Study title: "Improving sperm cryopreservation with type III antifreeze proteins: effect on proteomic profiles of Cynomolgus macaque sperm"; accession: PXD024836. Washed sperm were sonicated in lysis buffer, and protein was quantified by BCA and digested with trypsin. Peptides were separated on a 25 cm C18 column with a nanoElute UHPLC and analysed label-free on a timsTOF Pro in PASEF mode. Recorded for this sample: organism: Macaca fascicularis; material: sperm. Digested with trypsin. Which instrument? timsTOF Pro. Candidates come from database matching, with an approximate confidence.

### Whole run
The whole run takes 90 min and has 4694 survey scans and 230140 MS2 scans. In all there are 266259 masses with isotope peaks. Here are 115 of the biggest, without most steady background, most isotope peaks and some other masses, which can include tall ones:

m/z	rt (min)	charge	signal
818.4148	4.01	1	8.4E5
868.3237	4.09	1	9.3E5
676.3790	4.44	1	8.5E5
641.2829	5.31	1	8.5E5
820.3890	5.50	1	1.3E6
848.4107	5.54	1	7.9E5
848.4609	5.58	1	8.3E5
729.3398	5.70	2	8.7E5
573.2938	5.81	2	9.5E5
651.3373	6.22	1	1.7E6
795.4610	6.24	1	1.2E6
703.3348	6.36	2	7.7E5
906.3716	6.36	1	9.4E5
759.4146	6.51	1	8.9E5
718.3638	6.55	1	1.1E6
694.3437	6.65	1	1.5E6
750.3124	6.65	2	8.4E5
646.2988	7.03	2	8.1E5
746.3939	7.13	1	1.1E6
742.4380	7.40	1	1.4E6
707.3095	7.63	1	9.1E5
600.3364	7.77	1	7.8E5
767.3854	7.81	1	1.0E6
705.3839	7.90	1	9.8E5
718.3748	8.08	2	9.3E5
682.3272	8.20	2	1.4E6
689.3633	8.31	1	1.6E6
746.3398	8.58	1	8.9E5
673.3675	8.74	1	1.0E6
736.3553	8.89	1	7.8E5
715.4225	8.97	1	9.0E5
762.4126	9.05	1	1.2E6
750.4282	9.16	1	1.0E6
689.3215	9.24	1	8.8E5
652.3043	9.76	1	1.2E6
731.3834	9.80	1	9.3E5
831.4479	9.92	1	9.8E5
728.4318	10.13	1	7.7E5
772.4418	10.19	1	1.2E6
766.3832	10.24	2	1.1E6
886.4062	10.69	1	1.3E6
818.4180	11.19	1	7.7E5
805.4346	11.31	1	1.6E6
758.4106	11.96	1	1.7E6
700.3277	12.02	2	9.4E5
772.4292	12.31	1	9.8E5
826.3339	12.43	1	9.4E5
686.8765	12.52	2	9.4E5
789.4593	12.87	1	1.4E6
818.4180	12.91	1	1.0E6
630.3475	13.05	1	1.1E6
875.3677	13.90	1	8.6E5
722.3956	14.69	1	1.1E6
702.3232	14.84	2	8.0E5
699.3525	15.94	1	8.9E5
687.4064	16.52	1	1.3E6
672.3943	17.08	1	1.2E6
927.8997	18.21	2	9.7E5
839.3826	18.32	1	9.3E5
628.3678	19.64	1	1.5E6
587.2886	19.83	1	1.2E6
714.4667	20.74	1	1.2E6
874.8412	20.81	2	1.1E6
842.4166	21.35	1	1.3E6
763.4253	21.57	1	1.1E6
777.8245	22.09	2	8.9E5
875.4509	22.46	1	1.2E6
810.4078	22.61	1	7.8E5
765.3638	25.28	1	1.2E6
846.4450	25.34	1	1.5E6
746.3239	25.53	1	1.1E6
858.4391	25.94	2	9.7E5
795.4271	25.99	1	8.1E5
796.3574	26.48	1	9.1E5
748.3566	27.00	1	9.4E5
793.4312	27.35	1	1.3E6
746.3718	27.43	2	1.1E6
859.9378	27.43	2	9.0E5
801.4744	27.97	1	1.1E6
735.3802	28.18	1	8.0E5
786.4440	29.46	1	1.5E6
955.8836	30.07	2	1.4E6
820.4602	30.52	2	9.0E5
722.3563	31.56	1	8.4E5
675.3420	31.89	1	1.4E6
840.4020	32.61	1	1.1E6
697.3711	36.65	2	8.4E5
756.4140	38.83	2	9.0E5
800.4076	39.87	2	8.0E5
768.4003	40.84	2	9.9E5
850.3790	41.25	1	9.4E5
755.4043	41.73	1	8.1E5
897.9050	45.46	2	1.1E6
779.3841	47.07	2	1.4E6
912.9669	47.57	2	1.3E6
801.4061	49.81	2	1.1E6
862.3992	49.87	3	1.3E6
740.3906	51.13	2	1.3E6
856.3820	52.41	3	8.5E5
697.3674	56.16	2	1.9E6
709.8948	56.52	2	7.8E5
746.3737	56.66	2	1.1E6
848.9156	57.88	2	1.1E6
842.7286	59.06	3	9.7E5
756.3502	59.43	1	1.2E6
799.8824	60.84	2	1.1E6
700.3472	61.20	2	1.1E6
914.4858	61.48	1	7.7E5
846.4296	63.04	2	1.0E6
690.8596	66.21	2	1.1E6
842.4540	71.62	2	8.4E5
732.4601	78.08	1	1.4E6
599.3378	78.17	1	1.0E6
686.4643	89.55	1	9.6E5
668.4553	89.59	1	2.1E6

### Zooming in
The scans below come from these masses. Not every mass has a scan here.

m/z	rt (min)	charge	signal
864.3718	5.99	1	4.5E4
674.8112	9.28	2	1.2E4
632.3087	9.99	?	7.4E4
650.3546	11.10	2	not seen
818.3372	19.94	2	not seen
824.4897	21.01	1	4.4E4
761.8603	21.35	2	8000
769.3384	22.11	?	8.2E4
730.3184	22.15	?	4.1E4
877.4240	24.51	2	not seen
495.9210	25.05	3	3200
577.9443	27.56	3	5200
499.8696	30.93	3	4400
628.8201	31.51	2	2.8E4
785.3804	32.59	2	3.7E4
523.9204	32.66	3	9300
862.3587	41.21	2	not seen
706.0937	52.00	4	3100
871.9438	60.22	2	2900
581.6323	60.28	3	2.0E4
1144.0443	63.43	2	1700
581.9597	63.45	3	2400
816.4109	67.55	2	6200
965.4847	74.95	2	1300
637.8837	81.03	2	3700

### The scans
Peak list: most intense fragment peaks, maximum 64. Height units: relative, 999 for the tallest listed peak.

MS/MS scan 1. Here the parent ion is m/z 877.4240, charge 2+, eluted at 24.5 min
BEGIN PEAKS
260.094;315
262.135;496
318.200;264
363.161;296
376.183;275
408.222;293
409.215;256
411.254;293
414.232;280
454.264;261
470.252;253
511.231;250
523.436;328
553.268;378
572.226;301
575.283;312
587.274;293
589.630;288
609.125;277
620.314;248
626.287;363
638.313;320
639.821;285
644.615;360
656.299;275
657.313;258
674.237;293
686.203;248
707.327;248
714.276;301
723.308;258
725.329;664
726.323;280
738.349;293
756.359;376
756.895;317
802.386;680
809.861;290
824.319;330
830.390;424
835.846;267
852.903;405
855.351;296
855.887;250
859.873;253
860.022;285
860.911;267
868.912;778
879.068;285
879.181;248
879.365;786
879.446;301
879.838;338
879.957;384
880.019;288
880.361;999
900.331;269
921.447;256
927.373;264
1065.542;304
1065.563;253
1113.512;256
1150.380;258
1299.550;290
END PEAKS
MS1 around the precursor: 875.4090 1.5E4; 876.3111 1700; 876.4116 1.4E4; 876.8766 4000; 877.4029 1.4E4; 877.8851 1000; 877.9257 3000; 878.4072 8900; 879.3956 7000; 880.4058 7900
Ranked matches: {"SKDTQELNLSETFNK": "90%"}
Identified fragments: 408.222 is y3+, 620.314 is y5-H2O+, 638.313 is y5+, 707.327 is y6-H2O+, 738.349 is b13-H2O++, 802.386 is b7+, 868.912 is prec-NH3++, 1065.563 is y9+

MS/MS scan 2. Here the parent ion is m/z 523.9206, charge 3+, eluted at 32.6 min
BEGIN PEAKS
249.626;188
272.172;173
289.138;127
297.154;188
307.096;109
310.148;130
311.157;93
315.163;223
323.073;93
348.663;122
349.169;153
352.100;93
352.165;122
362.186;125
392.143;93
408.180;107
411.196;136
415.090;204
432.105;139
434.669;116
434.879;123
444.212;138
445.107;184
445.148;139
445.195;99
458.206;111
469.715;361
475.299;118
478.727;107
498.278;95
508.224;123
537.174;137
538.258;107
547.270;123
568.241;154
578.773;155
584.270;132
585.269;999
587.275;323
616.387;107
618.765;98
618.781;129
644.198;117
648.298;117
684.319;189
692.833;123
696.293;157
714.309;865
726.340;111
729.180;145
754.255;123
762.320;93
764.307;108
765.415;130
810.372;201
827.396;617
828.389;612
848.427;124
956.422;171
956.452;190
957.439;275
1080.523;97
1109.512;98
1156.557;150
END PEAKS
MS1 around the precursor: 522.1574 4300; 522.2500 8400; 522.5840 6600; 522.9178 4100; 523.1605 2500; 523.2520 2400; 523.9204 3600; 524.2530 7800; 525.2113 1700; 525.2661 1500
Ranked matches: {"WLNSLELESHADR": "99%"}
Identified fragments: 249.626 is y4++, 272.172 is a2+, 297.154 is int LNS-H2O, 315.163 is int LNS, 348.663 is y6-H2O++, 469.715 is y8-H2O++, 478.727 is y8++, 568.241 is y5-NH3+, 578.773 is y10++, 585.269 is y5+, 696.293 is y6-H2O+, 714.309 is y6+, 726.340 is b6-NH3+, 810.372 is y7-NH3+, 827.396 is y7+, 956.452 is y8+, 1156.557 is y10+

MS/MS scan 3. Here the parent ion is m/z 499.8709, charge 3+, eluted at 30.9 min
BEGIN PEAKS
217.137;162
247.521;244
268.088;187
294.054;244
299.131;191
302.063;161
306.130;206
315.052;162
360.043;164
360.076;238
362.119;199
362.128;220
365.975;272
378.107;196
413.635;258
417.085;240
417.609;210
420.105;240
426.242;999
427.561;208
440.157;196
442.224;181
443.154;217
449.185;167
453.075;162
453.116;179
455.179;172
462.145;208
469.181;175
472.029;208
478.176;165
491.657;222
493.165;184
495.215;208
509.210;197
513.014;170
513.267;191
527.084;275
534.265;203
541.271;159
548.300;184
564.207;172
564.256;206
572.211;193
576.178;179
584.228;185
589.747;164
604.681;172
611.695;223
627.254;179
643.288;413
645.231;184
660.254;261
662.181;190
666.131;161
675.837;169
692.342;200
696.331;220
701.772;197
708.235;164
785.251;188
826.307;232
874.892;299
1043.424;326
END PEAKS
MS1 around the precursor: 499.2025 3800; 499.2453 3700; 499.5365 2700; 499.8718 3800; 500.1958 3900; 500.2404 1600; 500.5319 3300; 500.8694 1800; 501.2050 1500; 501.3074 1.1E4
Ranked matches: unknown

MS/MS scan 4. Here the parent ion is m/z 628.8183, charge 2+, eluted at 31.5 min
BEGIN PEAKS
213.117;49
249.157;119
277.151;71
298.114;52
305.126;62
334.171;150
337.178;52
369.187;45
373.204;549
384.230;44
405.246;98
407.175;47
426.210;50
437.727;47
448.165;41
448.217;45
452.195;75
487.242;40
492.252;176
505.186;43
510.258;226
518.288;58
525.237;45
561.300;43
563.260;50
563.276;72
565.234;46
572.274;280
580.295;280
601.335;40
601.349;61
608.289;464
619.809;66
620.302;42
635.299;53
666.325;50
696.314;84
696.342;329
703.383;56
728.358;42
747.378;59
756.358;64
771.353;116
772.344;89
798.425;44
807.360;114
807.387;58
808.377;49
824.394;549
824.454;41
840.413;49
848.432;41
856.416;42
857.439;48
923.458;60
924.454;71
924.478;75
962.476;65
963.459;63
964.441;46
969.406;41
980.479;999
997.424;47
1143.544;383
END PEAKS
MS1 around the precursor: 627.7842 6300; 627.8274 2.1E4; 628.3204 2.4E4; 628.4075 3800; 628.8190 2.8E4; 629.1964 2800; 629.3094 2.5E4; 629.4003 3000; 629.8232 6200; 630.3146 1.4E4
Ranked matches: {"IYGVQWHPEK": "99%"}
Identified fragments: 249.157 is a2+, 277.151 is b2+, 334.171 is b3+, 373.204 is y3+, 452.195 is int QWH, 492.252 is y4-H2O+, 510.258 is y4+, 561.300 is b5+, 563.276 is y9-H2O++, 572.274 is y9++, 619.809 is prec-H2O++, 620.302 is prec-NH3++, 696.342 is y5+, 747.378 is b6+, 807.360 is y6-NH3+, 824.394 is y6+, 923.458 is y7+, 962.476 is y8-H2O+, 963.459 is y8-NH3+, 964.441 is b8-NH3+, 980.479 is y8+, 1143.544 is y9+

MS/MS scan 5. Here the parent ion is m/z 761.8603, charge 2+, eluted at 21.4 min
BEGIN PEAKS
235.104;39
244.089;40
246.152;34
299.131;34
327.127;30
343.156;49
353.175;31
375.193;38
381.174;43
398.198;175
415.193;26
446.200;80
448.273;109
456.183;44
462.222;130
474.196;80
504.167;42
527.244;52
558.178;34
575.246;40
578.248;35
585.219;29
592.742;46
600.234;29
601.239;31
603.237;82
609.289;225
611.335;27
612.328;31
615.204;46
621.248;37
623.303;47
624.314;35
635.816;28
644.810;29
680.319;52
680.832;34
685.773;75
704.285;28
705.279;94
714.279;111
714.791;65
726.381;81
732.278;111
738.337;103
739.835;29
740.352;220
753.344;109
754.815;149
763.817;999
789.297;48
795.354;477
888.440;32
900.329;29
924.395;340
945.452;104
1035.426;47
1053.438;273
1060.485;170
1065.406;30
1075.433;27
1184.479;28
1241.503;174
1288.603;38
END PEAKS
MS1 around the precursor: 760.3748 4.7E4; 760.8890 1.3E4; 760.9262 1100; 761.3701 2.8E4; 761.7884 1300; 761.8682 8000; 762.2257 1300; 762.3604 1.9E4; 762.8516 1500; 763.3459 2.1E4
Ranked matches: {"YAGK[Carbamyl]DGYNYTLSK": "40%"}
Identified fragments: 235.104 is b2+, 446.200 is b4-NH3+, 448.273 is y4+, 578.248 is b5+, 611.335 is y5+, 635.816 is y11-H2O++, 644.810 is y11++, 680.319 is y12++, 753.344 is prec-NH3++, 888.440 is y7+, 945.452 is y8+, 1060.485 is y9+, 1075.433 is b9+, 1288.603 is y11+

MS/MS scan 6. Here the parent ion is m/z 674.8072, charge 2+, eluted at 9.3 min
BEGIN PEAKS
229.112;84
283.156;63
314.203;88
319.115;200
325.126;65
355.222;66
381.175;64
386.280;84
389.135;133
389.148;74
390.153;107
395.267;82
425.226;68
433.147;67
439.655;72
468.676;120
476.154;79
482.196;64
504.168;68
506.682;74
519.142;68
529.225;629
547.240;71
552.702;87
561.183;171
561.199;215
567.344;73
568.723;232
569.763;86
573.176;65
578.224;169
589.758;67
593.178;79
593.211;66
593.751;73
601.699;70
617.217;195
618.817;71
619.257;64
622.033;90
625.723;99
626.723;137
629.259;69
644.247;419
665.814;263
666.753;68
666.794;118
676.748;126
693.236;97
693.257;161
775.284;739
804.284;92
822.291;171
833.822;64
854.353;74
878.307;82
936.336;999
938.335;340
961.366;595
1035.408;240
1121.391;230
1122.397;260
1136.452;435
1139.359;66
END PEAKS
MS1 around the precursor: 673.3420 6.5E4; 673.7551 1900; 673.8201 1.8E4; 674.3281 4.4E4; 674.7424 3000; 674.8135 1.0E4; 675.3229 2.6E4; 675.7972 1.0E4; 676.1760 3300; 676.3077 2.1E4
Ranked matches: {"LVTVNEDC[Carbamidomethyl]NER": "99%"}
Identified fragments: 314.203 is b3+, 395.267 is b4-H2O+, 468.676 is y7++, 519.142 is int NEDC[Carbamidomethyl], 561.199 is y4-NH3+, 568.723 is y9++, 578.224 is y4+, 665.814 is prec-H2O++, 693.257 is y5+, 804.284 is y6-H2O+, 822.291 is y6+, 936.336 is y7+, 1035.408 is y8+, 1136.452 is y9+

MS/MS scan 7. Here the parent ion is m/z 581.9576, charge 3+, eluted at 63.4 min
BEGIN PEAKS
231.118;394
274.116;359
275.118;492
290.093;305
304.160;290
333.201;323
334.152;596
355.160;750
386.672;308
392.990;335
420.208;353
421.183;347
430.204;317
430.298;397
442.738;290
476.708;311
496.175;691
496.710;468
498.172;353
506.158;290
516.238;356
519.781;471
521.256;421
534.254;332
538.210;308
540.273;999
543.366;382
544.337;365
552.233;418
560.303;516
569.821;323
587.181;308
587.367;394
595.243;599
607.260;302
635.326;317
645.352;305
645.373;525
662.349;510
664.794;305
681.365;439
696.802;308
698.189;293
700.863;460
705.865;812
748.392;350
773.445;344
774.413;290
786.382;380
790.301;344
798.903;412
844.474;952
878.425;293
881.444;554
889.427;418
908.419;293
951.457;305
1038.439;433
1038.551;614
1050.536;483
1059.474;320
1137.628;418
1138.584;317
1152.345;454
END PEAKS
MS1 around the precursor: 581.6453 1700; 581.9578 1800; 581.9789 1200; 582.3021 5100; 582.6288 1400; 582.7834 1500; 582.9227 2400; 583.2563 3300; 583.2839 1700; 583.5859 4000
Ranked matches: {"FWSWVGHAN[Deamidated]DIGLLK": "90%"}
Identified fragments: 334.152 is b2+, 421.183 is b3+, 430.204 is int SWVG, 430.298 is y4+, 519.781 is y10++, 560.303 is y11-H2O++, 607.260 is b4+, 662.349 is y12++, 705.865 is y13++, 798.903 is y14++, 844.474 is y8+, 1038.551 is y10+, 1137.628 is y11+

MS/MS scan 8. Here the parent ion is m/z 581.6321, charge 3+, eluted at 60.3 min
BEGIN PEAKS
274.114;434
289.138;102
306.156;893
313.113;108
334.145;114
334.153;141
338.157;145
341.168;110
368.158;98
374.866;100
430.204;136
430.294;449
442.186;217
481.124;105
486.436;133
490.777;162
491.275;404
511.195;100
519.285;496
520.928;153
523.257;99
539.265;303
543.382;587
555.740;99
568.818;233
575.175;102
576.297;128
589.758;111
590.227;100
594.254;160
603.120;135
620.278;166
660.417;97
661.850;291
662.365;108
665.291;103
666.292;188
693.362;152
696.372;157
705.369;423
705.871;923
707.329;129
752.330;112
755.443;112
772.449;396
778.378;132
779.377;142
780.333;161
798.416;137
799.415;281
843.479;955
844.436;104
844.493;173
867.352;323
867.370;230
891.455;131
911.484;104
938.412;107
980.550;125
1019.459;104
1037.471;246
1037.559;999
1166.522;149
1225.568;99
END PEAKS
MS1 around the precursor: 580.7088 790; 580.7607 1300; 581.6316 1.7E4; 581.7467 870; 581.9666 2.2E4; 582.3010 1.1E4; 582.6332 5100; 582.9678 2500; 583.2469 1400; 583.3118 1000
Against scan 7, the neutral mass is about 0.98 Da lighter. The peaks in common include that scan's b2+ and y4+. Shifted by that mass, divided by the ion's charge: that scan's y8+ to 843.479, y10+ to 1037.559, y10++ to 519.285, y12++ to 661.850, y13++ to 705.369.
Ranked matches: {"FWSWVGHANDIGLLK": "99%"}
Identified fragments: 274.114 is int WS, 306.156 is a2+, 334.153 is b2+, 430.204 is int SWVG, 430.294 is y4+, 490.777 is y9++, 519.285 is y10++, 543.382 is y5+, 568.818 is y11++, 661.850 is y12++, 696.372 is y13-H2O++, 705.369 is y13++, 755.443 is y7-NH3+, 772.449 is y7+, 798.416 is y14++, 843.479 is y8+, 980.550 is y9+, 1037.559 is y10+

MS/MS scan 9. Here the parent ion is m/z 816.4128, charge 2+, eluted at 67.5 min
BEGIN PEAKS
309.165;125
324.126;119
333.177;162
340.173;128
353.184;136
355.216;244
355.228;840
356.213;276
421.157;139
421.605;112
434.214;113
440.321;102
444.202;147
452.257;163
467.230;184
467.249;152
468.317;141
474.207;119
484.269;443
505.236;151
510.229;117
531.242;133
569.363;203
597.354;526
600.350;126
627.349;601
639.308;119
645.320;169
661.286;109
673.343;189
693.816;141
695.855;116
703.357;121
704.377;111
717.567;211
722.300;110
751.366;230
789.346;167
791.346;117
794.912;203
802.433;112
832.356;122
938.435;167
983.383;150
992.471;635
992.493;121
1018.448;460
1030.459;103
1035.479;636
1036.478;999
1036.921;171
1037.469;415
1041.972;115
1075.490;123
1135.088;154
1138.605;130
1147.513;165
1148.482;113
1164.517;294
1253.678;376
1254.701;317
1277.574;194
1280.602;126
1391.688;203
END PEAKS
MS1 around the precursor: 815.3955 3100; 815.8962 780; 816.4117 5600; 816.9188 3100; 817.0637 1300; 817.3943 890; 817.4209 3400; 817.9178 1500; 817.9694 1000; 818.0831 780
Ranked matches: {"LQLLEPFDK[Carbamyl]WDGK": "80%", "LQLLEPFDKWDGK[Carbamyl]": "10%"}
Positional isomers that this scan does not fully resolve.
Identified fragments (best match): 355.228 is b3+, 356.213 is int LLE, 440.321 is a4+, 468.317 is b4+, 484.269 is int QLLE, 505.236 is y4+, 569.363 is a5+, 597.354 is b5+, 639.308 is y10++, 695.855 is y11++, 751.366 is y12-NH3++, 791.346 is y6+, 832.356 is int PFDK[Carbamyl]WD, 938.435 is y7+, 1018.448 is y8-NH3+, 1035.479 is y8+, 1147.513 is y9-NH3+, 1164.517 is y9+

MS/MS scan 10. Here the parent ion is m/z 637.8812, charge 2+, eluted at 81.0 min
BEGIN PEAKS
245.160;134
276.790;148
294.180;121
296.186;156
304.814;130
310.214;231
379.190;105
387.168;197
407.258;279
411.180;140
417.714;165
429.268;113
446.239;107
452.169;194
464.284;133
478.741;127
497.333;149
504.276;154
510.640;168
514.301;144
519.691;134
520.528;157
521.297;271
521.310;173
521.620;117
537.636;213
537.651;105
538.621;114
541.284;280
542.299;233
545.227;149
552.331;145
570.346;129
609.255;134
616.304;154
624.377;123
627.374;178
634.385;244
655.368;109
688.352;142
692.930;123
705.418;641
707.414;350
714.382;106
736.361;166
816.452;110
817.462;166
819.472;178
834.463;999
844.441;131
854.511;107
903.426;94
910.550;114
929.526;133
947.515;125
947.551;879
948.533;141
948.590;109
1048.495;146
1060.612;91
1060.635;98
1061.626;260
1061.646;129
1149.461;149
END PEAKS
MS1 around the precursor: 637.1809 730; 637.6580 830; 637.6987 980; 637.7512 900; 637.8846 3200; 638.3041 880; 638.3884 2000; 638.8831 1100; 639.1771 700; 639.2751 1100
Ranked matches: {"LTLIEAINLFK": "99%"}
Identified fragments: 294.180 is y2+, 310.214 is b3-H2O+, 407.258 is y3+, 504.276 is y4-NH3+, 521.310 is y4+, 552.331 is b5-H2O+, 570.346 is b5+, 634.385 is y5+, 705.418 is y6+, 816.452 is y7-H2O+, 834.463 is y7+, 929.526 is y8-H2O+, 947.551 is y8+, 1060.635 is y9+, 1061.646 is y9+ M+1

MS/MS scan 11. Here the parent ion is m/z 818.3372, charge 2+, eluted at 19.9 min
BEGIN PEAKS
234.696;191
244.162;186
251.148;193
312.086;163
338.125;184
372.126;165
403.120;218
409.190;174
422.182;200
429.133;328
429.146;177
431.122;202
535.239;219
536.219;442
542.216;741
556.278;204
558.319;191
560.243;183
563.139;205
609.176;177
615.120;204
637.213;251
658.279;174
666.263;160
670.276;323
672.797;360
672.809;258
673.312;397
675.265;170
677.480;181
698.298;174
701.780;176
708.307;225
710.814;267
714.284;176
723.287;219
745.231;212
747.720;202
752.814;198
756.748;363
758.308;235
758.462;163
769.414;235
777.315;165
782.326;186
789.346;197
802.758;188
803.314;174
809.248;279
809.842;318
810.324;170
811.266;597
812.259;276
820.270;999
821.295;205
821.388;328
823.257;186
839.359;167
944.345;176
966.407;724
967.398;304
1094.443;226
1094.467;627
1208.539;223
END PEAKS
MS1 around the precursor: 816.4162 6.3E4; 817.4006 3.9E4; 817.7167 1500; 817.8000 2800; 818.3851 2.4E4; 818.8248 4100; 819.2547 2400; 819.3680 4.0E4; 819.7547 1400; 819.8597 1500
Ranked matches: {"MC[Carbamidomethyl]HLQFPGENC[Carbamidomethyl]SR": "99%"}
Identified fragments: 422.182 is y3+, 429.133 is b3+, 536.219 is y4+, 542.216 is b4+, 670.276 is b5+, 672.809 is y11++, 673.312 is y11++ M+1, 752.814 is y12++, 809.842 is prec-NH3++, 966.407 is y8+, 1094.467 is y9+

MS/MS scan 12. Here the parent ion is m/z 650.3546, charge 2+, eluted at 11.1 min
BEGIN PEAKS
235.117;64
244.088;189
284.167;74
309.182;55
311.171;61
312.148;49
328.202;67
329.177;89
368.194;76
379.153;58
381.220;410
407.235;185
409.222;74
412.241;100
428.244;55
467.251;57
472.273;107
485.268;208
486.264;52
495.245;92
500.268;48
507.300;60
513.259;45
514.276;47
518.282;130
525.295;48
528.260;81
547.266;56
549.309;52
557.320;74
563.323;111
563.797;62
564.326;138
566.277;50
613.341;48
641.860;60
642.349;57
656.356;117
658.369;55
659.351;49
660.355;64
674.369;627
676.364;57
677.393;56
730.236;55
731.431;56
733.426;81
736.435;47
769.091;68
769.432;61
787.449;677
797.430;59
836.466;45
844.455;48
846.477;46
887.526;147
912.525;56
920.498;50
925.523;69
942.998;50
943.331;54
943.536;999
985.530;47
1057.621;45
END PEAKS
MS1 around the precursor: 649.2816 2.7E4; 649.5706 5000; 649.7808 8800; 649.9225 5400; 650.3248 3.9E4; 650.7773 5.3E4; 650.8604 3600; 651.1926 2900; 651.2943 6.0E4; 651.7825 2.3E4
Ranked matches: {"GEGIGVIGVHPHK": "99%"}
Identified fragments: 235.117 is int HP, 244.088 is b3+, 284.167 is y2+, 329.177 is y6-NH3++, 381.220 is y3+, 407.235 is int IGVH, 472.273 is y9++, 485.268 is a6+, 495.245 is b6-H2O+, 500.268 is y4-H2O+, 513.259 is b6+, 518.282 is y4+, 557.320 is y11++, 613.341 is y12-NH3++, 674.369 is y6+, 787.449 is y7+, 943.536 is y9+

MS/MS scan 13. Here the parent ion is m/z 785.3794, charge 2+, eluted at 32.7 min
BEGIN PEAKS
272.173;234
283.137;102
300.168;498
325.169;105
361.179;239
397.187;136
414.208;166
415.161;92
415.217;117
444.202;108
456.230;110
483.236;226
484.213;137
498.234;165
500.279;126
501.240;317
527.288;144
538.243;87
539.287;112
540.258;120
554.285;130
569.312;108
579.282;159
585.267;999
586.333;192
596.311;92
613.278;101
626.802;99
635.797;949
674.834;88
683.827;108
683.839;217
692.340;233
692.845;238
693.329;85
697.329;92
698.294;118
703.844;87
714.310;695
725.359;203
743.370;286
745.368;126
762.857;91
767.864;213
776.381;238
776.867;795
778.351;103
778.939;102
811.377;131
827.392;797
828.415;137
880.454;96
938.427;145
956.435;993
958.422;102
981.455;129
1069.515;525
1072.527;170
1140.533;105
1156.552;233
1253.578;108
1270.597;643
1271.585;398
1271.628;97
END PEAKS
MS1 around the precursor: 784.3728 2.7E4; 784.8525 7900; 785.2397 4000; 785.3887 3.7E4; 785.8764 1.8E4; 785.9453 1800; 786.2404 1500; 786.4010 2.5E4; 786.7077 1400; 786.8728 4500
Same neutral mass as scan 2, in a different charge state and at about the same time. Recurring here: that scan's y5+, y6+, y7+, y8+ and y10+.
Ranked matches: {"WLNSLELESHADR": "99%"}
Identified fragments: 272.173 is a2+, 300.168 is b2+, 361.179 is y3+, 397.187 is b3-NH3+, 414.208 is b3+, 444.202 is int NSLE, 483.236 is b4-H2O+, 484.213 is b4-NH3+, 498.234 is y4+, 501.240 is b4+, 585.267 is y5+, 596.311 is b5-H2O+, 635.797 is y11++, 683.827 is y12-NH3++, 692.340 is y12++, 692.845 is y12++ M+1, 714.310 is y6+, 725.359 is b6-H2O+, 743.370 is b6+, 776.381 is prec-H2O++, 776.867 is prec-NH3++, 827.392 is y7+, 938.427 is y8-H2O+, 956.435 is y8+, 1069.515 is y9+, 1072.527 is b9+, 1156.552 is y10+, 1270.597 is y11+

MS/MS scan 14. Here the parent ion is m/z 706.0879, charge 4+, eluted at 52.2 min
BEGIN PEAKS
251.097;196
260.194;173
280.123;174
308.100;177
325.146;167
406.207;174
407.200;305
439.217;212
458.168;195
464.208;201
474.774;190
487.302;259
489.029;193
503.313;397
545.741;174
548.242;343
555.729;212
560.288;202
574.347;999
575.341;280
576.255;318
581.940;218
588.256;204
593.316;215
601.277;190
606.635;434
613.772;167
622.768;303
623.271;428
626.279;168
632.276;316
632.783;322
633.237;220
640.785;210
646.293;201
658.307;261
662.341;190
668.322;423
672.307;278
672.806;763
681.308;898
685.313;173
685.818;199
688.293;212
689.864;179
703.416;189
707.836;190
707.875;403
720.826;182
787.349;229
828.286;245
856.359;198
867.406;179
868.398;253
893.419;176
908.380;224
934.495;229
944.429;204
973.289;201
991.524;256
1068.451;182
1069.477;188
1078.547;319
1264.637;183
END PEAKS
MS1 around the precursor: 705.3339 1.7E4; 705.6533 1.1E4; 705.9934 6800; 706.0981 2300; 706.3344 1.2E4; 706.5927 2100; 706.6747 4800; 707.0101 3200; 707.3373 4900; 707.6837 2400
Ranked matches: {"HGWVLGEHGDSSVPVWSGM[Oxidation]NVAGVSLK": "90%"}
Identified fragments: 260.194 is y2+, 503.313 is y5+, 574.347 is y6+, 581.940 is b16+++, 588.256 is b11++, 593.316 is b5+, 622.768 is b12-H2O++, 623.271 is b12-H2O++ M+1, 672.307 is b13-H2O++, 681.308 is b13++, 720.826 is b14-H2O++, 934.495 is y9+, 944.429 is b18++, 991.524 is y10+, 1078.547 is y11+, 1264.637 is y12+

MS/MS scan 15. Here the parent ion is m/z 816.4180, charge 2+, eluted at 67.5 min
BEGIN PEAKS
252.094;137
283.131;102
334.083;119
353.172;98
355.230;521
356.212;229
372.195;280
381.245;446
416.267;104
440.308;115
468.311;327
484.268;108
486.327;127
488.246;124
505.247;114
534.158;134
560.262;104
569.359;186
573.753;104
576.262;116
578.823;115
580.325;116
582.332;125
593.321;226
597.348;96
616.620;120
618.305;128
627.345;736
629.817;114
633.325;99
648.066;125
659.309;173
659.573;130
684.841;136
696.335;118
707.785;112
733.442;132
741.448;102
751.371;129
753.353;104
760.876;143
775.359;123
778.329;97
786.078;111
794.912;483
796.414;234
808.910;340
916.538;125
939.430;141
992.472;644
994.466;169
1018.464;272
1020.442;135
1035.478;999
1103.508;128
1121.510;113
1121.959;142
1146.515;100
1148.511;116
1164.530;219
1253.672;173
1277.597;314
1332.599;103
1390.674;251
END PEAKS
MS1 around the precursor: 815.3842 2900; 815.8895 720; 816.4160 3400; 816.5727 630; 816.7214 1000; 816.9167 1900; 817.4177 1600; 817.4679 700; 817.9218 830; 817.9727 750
Ranked matches: {"LQLLEPFDK[Carbamyl]WDGK": "25%", "LQLLEPFDKWDGK[Carbamyl]": "10%"}
Positional isomers that this scan does not fully resolve.
Identified fragments (best match): 355.230 is b3+, 356.212 is int LLE, 468.311 is b4+, 484.268 is int QLLE, 505.247 is y4+, 569.359 is a5+, 573.753 is y9-H2O++, 580.325 is b5-NH3+, 597.348 is b5+, 659.309 is y5-NH3+, 751.371 is y12-NH3++, 1018.464 is y8-NH3+, 1035.478 is y8+, 1146.515 is y9-H2O+, 1164.530 is y9+, 1277.597 is y10+, 1390.674 is y11+

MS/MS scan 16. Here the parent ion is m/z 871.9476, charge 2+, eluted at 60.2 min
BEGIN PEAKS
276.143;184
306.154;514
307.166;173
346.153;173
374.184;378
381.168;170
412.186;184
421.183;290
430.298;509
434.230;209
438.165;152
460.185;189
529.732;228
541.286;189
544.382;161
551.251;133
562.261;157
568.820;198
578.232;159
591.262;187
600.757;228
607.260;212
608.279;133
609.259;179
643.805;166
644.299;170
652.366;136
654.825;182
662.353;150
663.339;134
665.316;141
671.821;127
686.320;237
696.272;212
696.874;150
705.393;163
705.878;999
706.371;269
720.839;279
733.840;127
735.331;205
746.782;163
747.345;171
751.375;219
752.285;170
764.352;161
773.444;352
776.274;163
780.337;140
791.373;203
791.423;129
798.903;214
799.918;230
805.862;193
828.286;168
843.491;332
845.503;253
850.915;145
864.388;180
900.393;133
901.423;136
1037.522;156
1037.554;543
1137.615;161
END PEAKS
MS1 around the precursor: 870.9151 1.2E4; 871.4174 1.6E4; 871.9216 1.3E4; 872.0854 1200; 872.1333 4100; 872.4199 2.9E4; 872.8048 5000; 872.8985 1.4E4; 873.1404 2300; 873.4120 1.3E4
Same neutral mass as scan 8, in a different charge state and at about the same time. The peaks in common include scan 8's y4+, y8+, y10+ and y11++.
Ranked matches: {"FWSWVGHANDIGLLK": "99%"}
Identified fragments: 306.154 is a2+, 421.183 is b3+, 430.298 is y4+, 568.820 is y11++, 600.757 is b10++, 607.260 is b4+, 696.874 is y13-NH3++, 733.840 is b13-NH3++, 798.903 is b14++, 843.491 is y8+, 900.393 is b7+, 1037.554 is y10+

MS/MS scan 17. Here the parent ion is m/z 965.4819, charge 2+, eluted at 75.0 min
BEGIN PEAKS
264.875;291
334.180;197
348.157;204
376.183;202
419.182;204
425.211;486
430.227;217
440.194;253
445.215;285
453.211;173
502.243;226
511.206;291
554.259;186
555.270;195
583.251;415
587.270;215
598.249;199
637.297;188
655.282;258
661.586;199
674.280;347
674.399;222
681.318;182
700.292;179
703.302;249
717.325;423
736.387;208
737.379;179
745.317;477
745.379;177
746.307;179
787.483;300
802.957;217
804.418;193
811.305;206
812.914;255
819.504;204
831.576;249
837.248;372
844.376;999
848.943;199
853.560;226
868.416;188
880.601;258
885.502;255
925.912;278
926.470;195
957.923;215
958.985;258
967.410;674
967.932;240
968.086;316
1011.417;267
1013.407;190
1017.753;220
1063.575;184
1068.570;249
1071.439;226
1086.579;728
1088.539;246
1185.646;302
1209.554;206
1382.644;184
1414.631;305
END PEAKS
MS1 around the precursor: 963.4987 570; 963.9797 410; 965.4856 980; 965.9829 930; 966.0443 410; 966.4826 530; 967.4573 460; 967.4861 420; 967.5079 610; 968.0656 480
Ranked matches: {"YAAFEYVGENIWLGGIK": "40%"}
Identified fragments: 425.211 is a4+, 453.211 is b4+, 745.317 is b6+, 812.914 is y14++, 844.376 is b7+, 1068.570 is y10-H2O+, 1086.579 is y10+, 1185.646 is y11+

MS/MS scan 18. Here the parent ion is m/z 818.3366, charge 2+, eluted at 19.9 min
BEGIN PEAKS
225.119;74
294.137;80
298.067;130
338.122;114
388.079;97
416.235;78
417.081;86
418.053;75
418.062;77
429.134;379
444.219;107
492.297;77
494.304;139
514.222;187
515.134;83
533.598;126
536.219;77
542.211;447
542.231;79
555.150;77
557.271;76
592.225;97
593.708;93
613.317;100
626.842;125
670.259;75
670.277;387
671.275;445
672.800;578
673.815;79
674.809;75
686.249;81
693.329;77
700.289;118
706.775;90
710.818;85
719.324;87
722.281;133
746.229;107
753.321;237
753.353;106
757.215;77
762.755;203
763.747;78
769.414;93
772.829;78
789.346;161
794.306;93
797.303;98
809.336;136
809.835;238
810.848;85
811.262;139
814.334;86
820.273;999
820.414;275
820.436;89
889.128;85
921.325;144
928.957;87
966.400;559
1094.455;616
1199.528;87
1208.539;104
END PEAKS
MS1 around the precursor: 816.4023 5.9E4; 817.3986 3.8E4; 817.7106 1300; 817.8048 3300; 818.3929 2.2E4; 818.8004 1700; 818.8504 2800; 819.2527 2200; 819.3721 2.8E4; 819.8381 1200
Same precursor as scan 11 and at about the same time. Recurring here: scan 11's b3+, b4+, b5+, y4+, y8+, y9+ and y11++.
Ranked matches: {"MC[Carbamidomethyl]HLQFPGENC[Carbamidomethyl]SR": "98%"}
Identified fragments: 429.134 is b3+, 514.222 is a4+, 536.219 is y4+, 542.211 is b4+, 670.277 is b5+, 672.800 is y11++, 722.281 is y6+, 809.336 is prec-H2O++, 809.835 is prec-NH3++, 966.400 is y8+, 1094.455 is y9+

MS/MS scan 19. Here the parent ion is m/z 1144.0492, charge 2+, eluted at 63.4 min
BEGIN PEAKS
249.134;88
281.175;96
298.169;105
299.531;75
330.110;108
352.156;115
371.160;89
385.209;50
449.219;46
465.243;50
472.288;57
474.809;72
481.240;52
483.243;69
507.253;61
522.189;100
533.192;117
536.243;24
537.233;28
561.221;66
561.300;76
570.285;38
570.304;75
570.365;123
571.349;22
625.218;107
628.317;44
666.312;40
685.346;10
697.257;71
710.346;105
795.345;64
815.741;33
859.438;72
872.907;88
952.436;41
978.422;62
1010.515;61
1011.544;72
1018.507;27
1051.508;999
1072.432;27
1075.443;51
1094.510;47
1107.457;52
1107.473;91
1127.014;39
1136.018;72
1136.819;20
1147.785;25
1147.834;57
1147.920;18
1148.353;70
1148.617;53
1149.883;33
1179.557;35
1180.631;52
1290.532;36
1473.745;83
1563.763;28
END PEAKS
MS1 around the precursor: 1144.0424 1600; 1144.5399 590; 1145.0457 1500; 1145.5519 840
Ranked matches: {"GQPSISGGMYEAVNYYVLNPK": "90%"}
Identified fragments: 352.156 is b4-H2O+, 385.209 is int PSIS, 465.243 is b5-H2O+, 570.285 is b6+, 570.365 is y5+, 666.312 is b8-H2O+, 978.422 is b10+, 1010.515 is y8+, 1051.508 is y19++, 1107.473 is b11+, 1180.631 is y10+

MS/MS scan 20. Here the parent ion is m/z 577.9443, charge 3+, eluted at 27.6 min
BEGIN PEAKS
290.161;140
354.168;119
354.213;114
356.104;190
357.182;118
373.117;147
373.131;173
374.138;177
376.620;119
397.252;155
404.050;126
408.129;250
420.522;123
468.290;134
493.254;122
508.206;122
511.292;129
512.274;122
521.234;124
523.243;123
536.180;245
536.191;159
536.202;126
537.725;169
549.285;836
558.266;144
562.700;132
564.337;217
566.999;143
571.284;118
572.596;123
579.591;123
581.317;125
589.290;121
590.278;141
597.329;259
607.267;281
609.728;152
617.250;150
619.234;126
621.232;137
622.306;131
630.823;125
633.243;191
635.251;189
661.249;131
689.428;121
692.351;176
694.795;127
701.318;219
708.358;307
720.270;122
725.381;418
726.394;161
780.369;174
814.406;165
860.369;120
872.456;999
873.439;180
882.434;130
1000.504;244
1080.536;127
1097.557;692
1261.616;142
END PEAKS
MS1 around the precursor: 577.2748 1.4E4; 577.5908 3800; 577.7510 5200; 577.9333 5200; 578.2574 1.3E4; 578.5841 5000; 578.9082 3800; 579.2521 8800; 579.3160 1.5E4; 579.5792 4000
Ranked matches: {"VQDEYPQFQEALHK": "99%"}
Identified fragments: 290.161 is y5-H2O++, 373.131 is int QDE, 397.252 is y3+, 468.290 is y4+, 536.191 is int QDEY, 549.285 is y9++, 597.329 is y5+, 607.267 is a5+, 617.250 is b5-H2O+, 622.306 is y10-NH3++, 630.823 is y10++, 635.251 is b5+, 701.318 is int PQFQEA, 708.358 is y6-NH3+, 725.381 is y6+, 860.369 is b7+, 872.456 is y7+, 1000.504 is y8+, 1080.536 is y9-NH3+, 1097.557 is y9+

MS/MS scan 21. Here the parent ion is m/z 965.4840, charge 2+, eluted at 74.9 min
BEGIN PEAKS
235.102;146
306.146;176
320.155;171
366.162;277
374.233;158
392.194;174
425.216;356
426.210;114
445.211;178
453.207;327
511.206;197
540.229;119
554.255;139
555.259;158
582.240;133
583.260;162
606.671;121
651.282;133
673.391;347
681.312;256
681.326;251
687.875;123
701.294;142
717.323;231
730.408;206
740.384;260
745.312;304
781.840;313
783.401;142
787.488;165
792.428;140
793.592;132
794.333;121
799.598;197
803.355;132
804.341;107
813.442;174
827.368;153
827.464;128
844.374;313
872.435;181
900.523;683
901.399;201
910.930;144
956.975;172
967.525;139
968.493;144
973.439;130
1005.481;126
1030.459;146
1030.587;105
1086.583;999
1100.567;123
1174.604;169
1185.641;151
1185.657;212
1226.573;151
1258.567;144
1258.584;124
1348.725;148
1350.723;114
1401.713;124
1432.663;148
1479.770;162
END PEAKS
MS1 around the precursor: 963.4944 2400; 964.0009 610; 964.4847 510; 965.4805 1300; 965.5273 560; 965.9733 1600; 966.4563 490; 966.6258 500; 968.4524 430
Ranked matches: {"YAAFEYVGENIWLGGIK": "99%"}
Identified fragments: 235.102 is b2+, 306.146 is b3+, 320.155 is int YVG, 374.233 is y4+, 425.216 is a4+, 453.207 is b4+, 554.255 is a5+, 582.240 is b5+, 673.391 is y6+, 745.312 is b6+, 844.374 is b7+, 900.523 is y8+, 901.399 is b8+, 956.975 is prec-NH3++, 1030.459 is b9+, 1086.583 is y10+, 1185.657 is y11+, 1348.725 is y12+

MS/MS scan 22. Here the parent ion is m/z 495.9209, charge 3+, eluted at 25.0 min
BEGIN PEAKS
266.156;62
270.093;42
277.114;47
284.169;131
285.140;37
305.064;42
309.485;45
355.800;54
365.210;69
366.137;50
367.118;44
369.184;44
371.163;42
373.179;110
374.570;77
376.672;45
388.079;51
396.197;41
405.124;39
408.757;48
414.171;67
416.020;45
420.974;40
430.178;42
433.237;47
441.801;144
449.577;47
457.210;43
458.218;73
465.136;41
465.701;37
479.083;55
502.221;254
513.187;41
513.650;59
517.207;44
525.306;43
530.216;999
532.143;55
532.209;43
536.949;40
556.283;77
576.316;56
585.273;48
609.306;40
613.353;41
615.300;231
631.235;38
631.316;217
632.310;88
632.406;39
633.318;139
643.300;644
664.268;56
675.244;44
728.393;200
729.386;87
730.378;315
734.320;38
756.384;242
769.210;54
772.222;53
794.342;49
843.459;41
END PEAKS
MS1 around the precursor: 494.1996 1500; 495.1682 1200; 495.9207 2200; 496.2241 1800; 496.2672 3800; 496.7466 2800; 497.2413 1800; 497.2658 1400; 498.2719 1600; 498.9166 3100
Ranked matches: {"DREEIIVAEFHK": "90%"}
Identified fragments: 266.156 is y2-H2O+, 277.114 is int EF, 284.169 is y2+, 373.179 is a3+, 414.171 is int EFH, 502.221 is a4+, 513.187 is b4-NH3+, 530.216 is b4+, 615.300 is a5+, 631.316 is y5+, 643.300 is b5+, 728.393 is a6+, 730.378 is y6+, 756.384 is b6+, 843.459 is y7+

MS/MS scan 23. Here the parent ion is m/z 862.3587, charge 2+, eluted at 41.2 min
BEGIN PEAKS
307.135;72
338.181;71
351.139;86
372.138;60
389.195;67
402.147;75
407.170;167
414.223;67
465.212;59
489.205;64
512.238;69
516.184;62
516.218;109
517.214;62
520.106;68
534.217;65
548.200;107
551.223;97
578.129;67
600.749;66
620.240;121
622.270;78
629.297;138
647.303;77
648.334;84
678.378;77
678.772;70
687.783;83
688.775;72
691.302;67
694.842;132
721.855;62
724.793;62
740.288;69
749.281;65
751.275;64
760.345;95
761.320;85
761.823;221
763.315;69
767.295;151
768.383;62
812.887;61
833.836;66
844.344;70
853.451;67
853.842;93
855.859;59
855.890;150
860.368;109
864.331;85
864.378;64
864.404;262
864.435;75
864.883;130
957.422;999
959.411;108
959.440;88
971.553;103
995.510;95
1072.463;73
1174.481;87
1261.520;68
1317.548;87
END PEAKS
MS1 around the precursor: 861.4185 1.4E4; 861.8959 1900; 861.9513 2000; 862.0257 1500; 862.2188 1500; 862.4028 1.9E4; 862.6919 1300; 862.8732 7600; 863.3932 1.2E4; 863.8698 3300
Ranked matches: {"SVEFHEDLFPDTAGC[Carbamidomethyl]": "65%"}
Identified fragments: 620.240 is y6+, 749.281 is y7-H2O+, 767.295 is y7+, 844.344 is b7+, 853.842 is prec-NH3++, 957.422 is b8+, 1261.520 is y11+

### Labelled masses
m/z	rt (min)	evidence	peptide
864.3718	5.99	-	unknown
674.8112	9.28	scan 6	LVTVNEDC[Carbamidomethyl]NER
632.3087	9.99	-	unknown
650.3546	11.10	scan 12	GEGIGVIGVHPHK
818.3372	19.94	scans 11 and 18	MC[Carbamidomethyl]HLQFPGENC[Carbamidomethyl]SR
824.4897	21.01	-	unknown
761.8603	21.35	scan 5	YAGK[Carbamyl]DGYNYTLSK (only a guess)
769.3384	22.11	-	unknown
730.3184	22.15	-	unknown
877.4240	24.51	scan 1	SKDTQELNLSETFNK
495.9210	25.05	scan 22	DREEIIVAEFHK
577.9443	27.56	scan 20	VQDEYPQFQEALHK
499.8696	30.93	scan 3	unknown
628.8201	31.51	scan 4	IYGVQWHPEK
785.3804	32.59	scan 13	WLNSLELESHADR
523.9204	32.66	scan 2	WLNSLELESHADR
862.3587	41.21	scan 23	SVEFHEDLFPDTAGC[Carbamidomethyl] (uncertain)
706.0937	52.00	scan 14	HGWVLGEHGDSSVPVWSGM[Oxidation]NVAGVSLK
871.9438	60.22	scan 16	FWSWVGHANDIGLLK
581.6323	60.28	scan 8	FWSWVGHANDIGLLK
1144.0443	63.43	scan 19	GQPSISGGMYEAVNYYVLNPK
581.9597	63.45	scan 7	FWSWVGHAN[Deamidated]DIGLLK
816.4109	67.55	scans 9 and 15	LQLLEPFDK[Carbamyl]WDGK (site uncertain)
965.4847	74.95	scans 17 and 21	YAAFEYVGENIWLGGIK
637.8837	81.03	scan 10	LTLIEAINLFK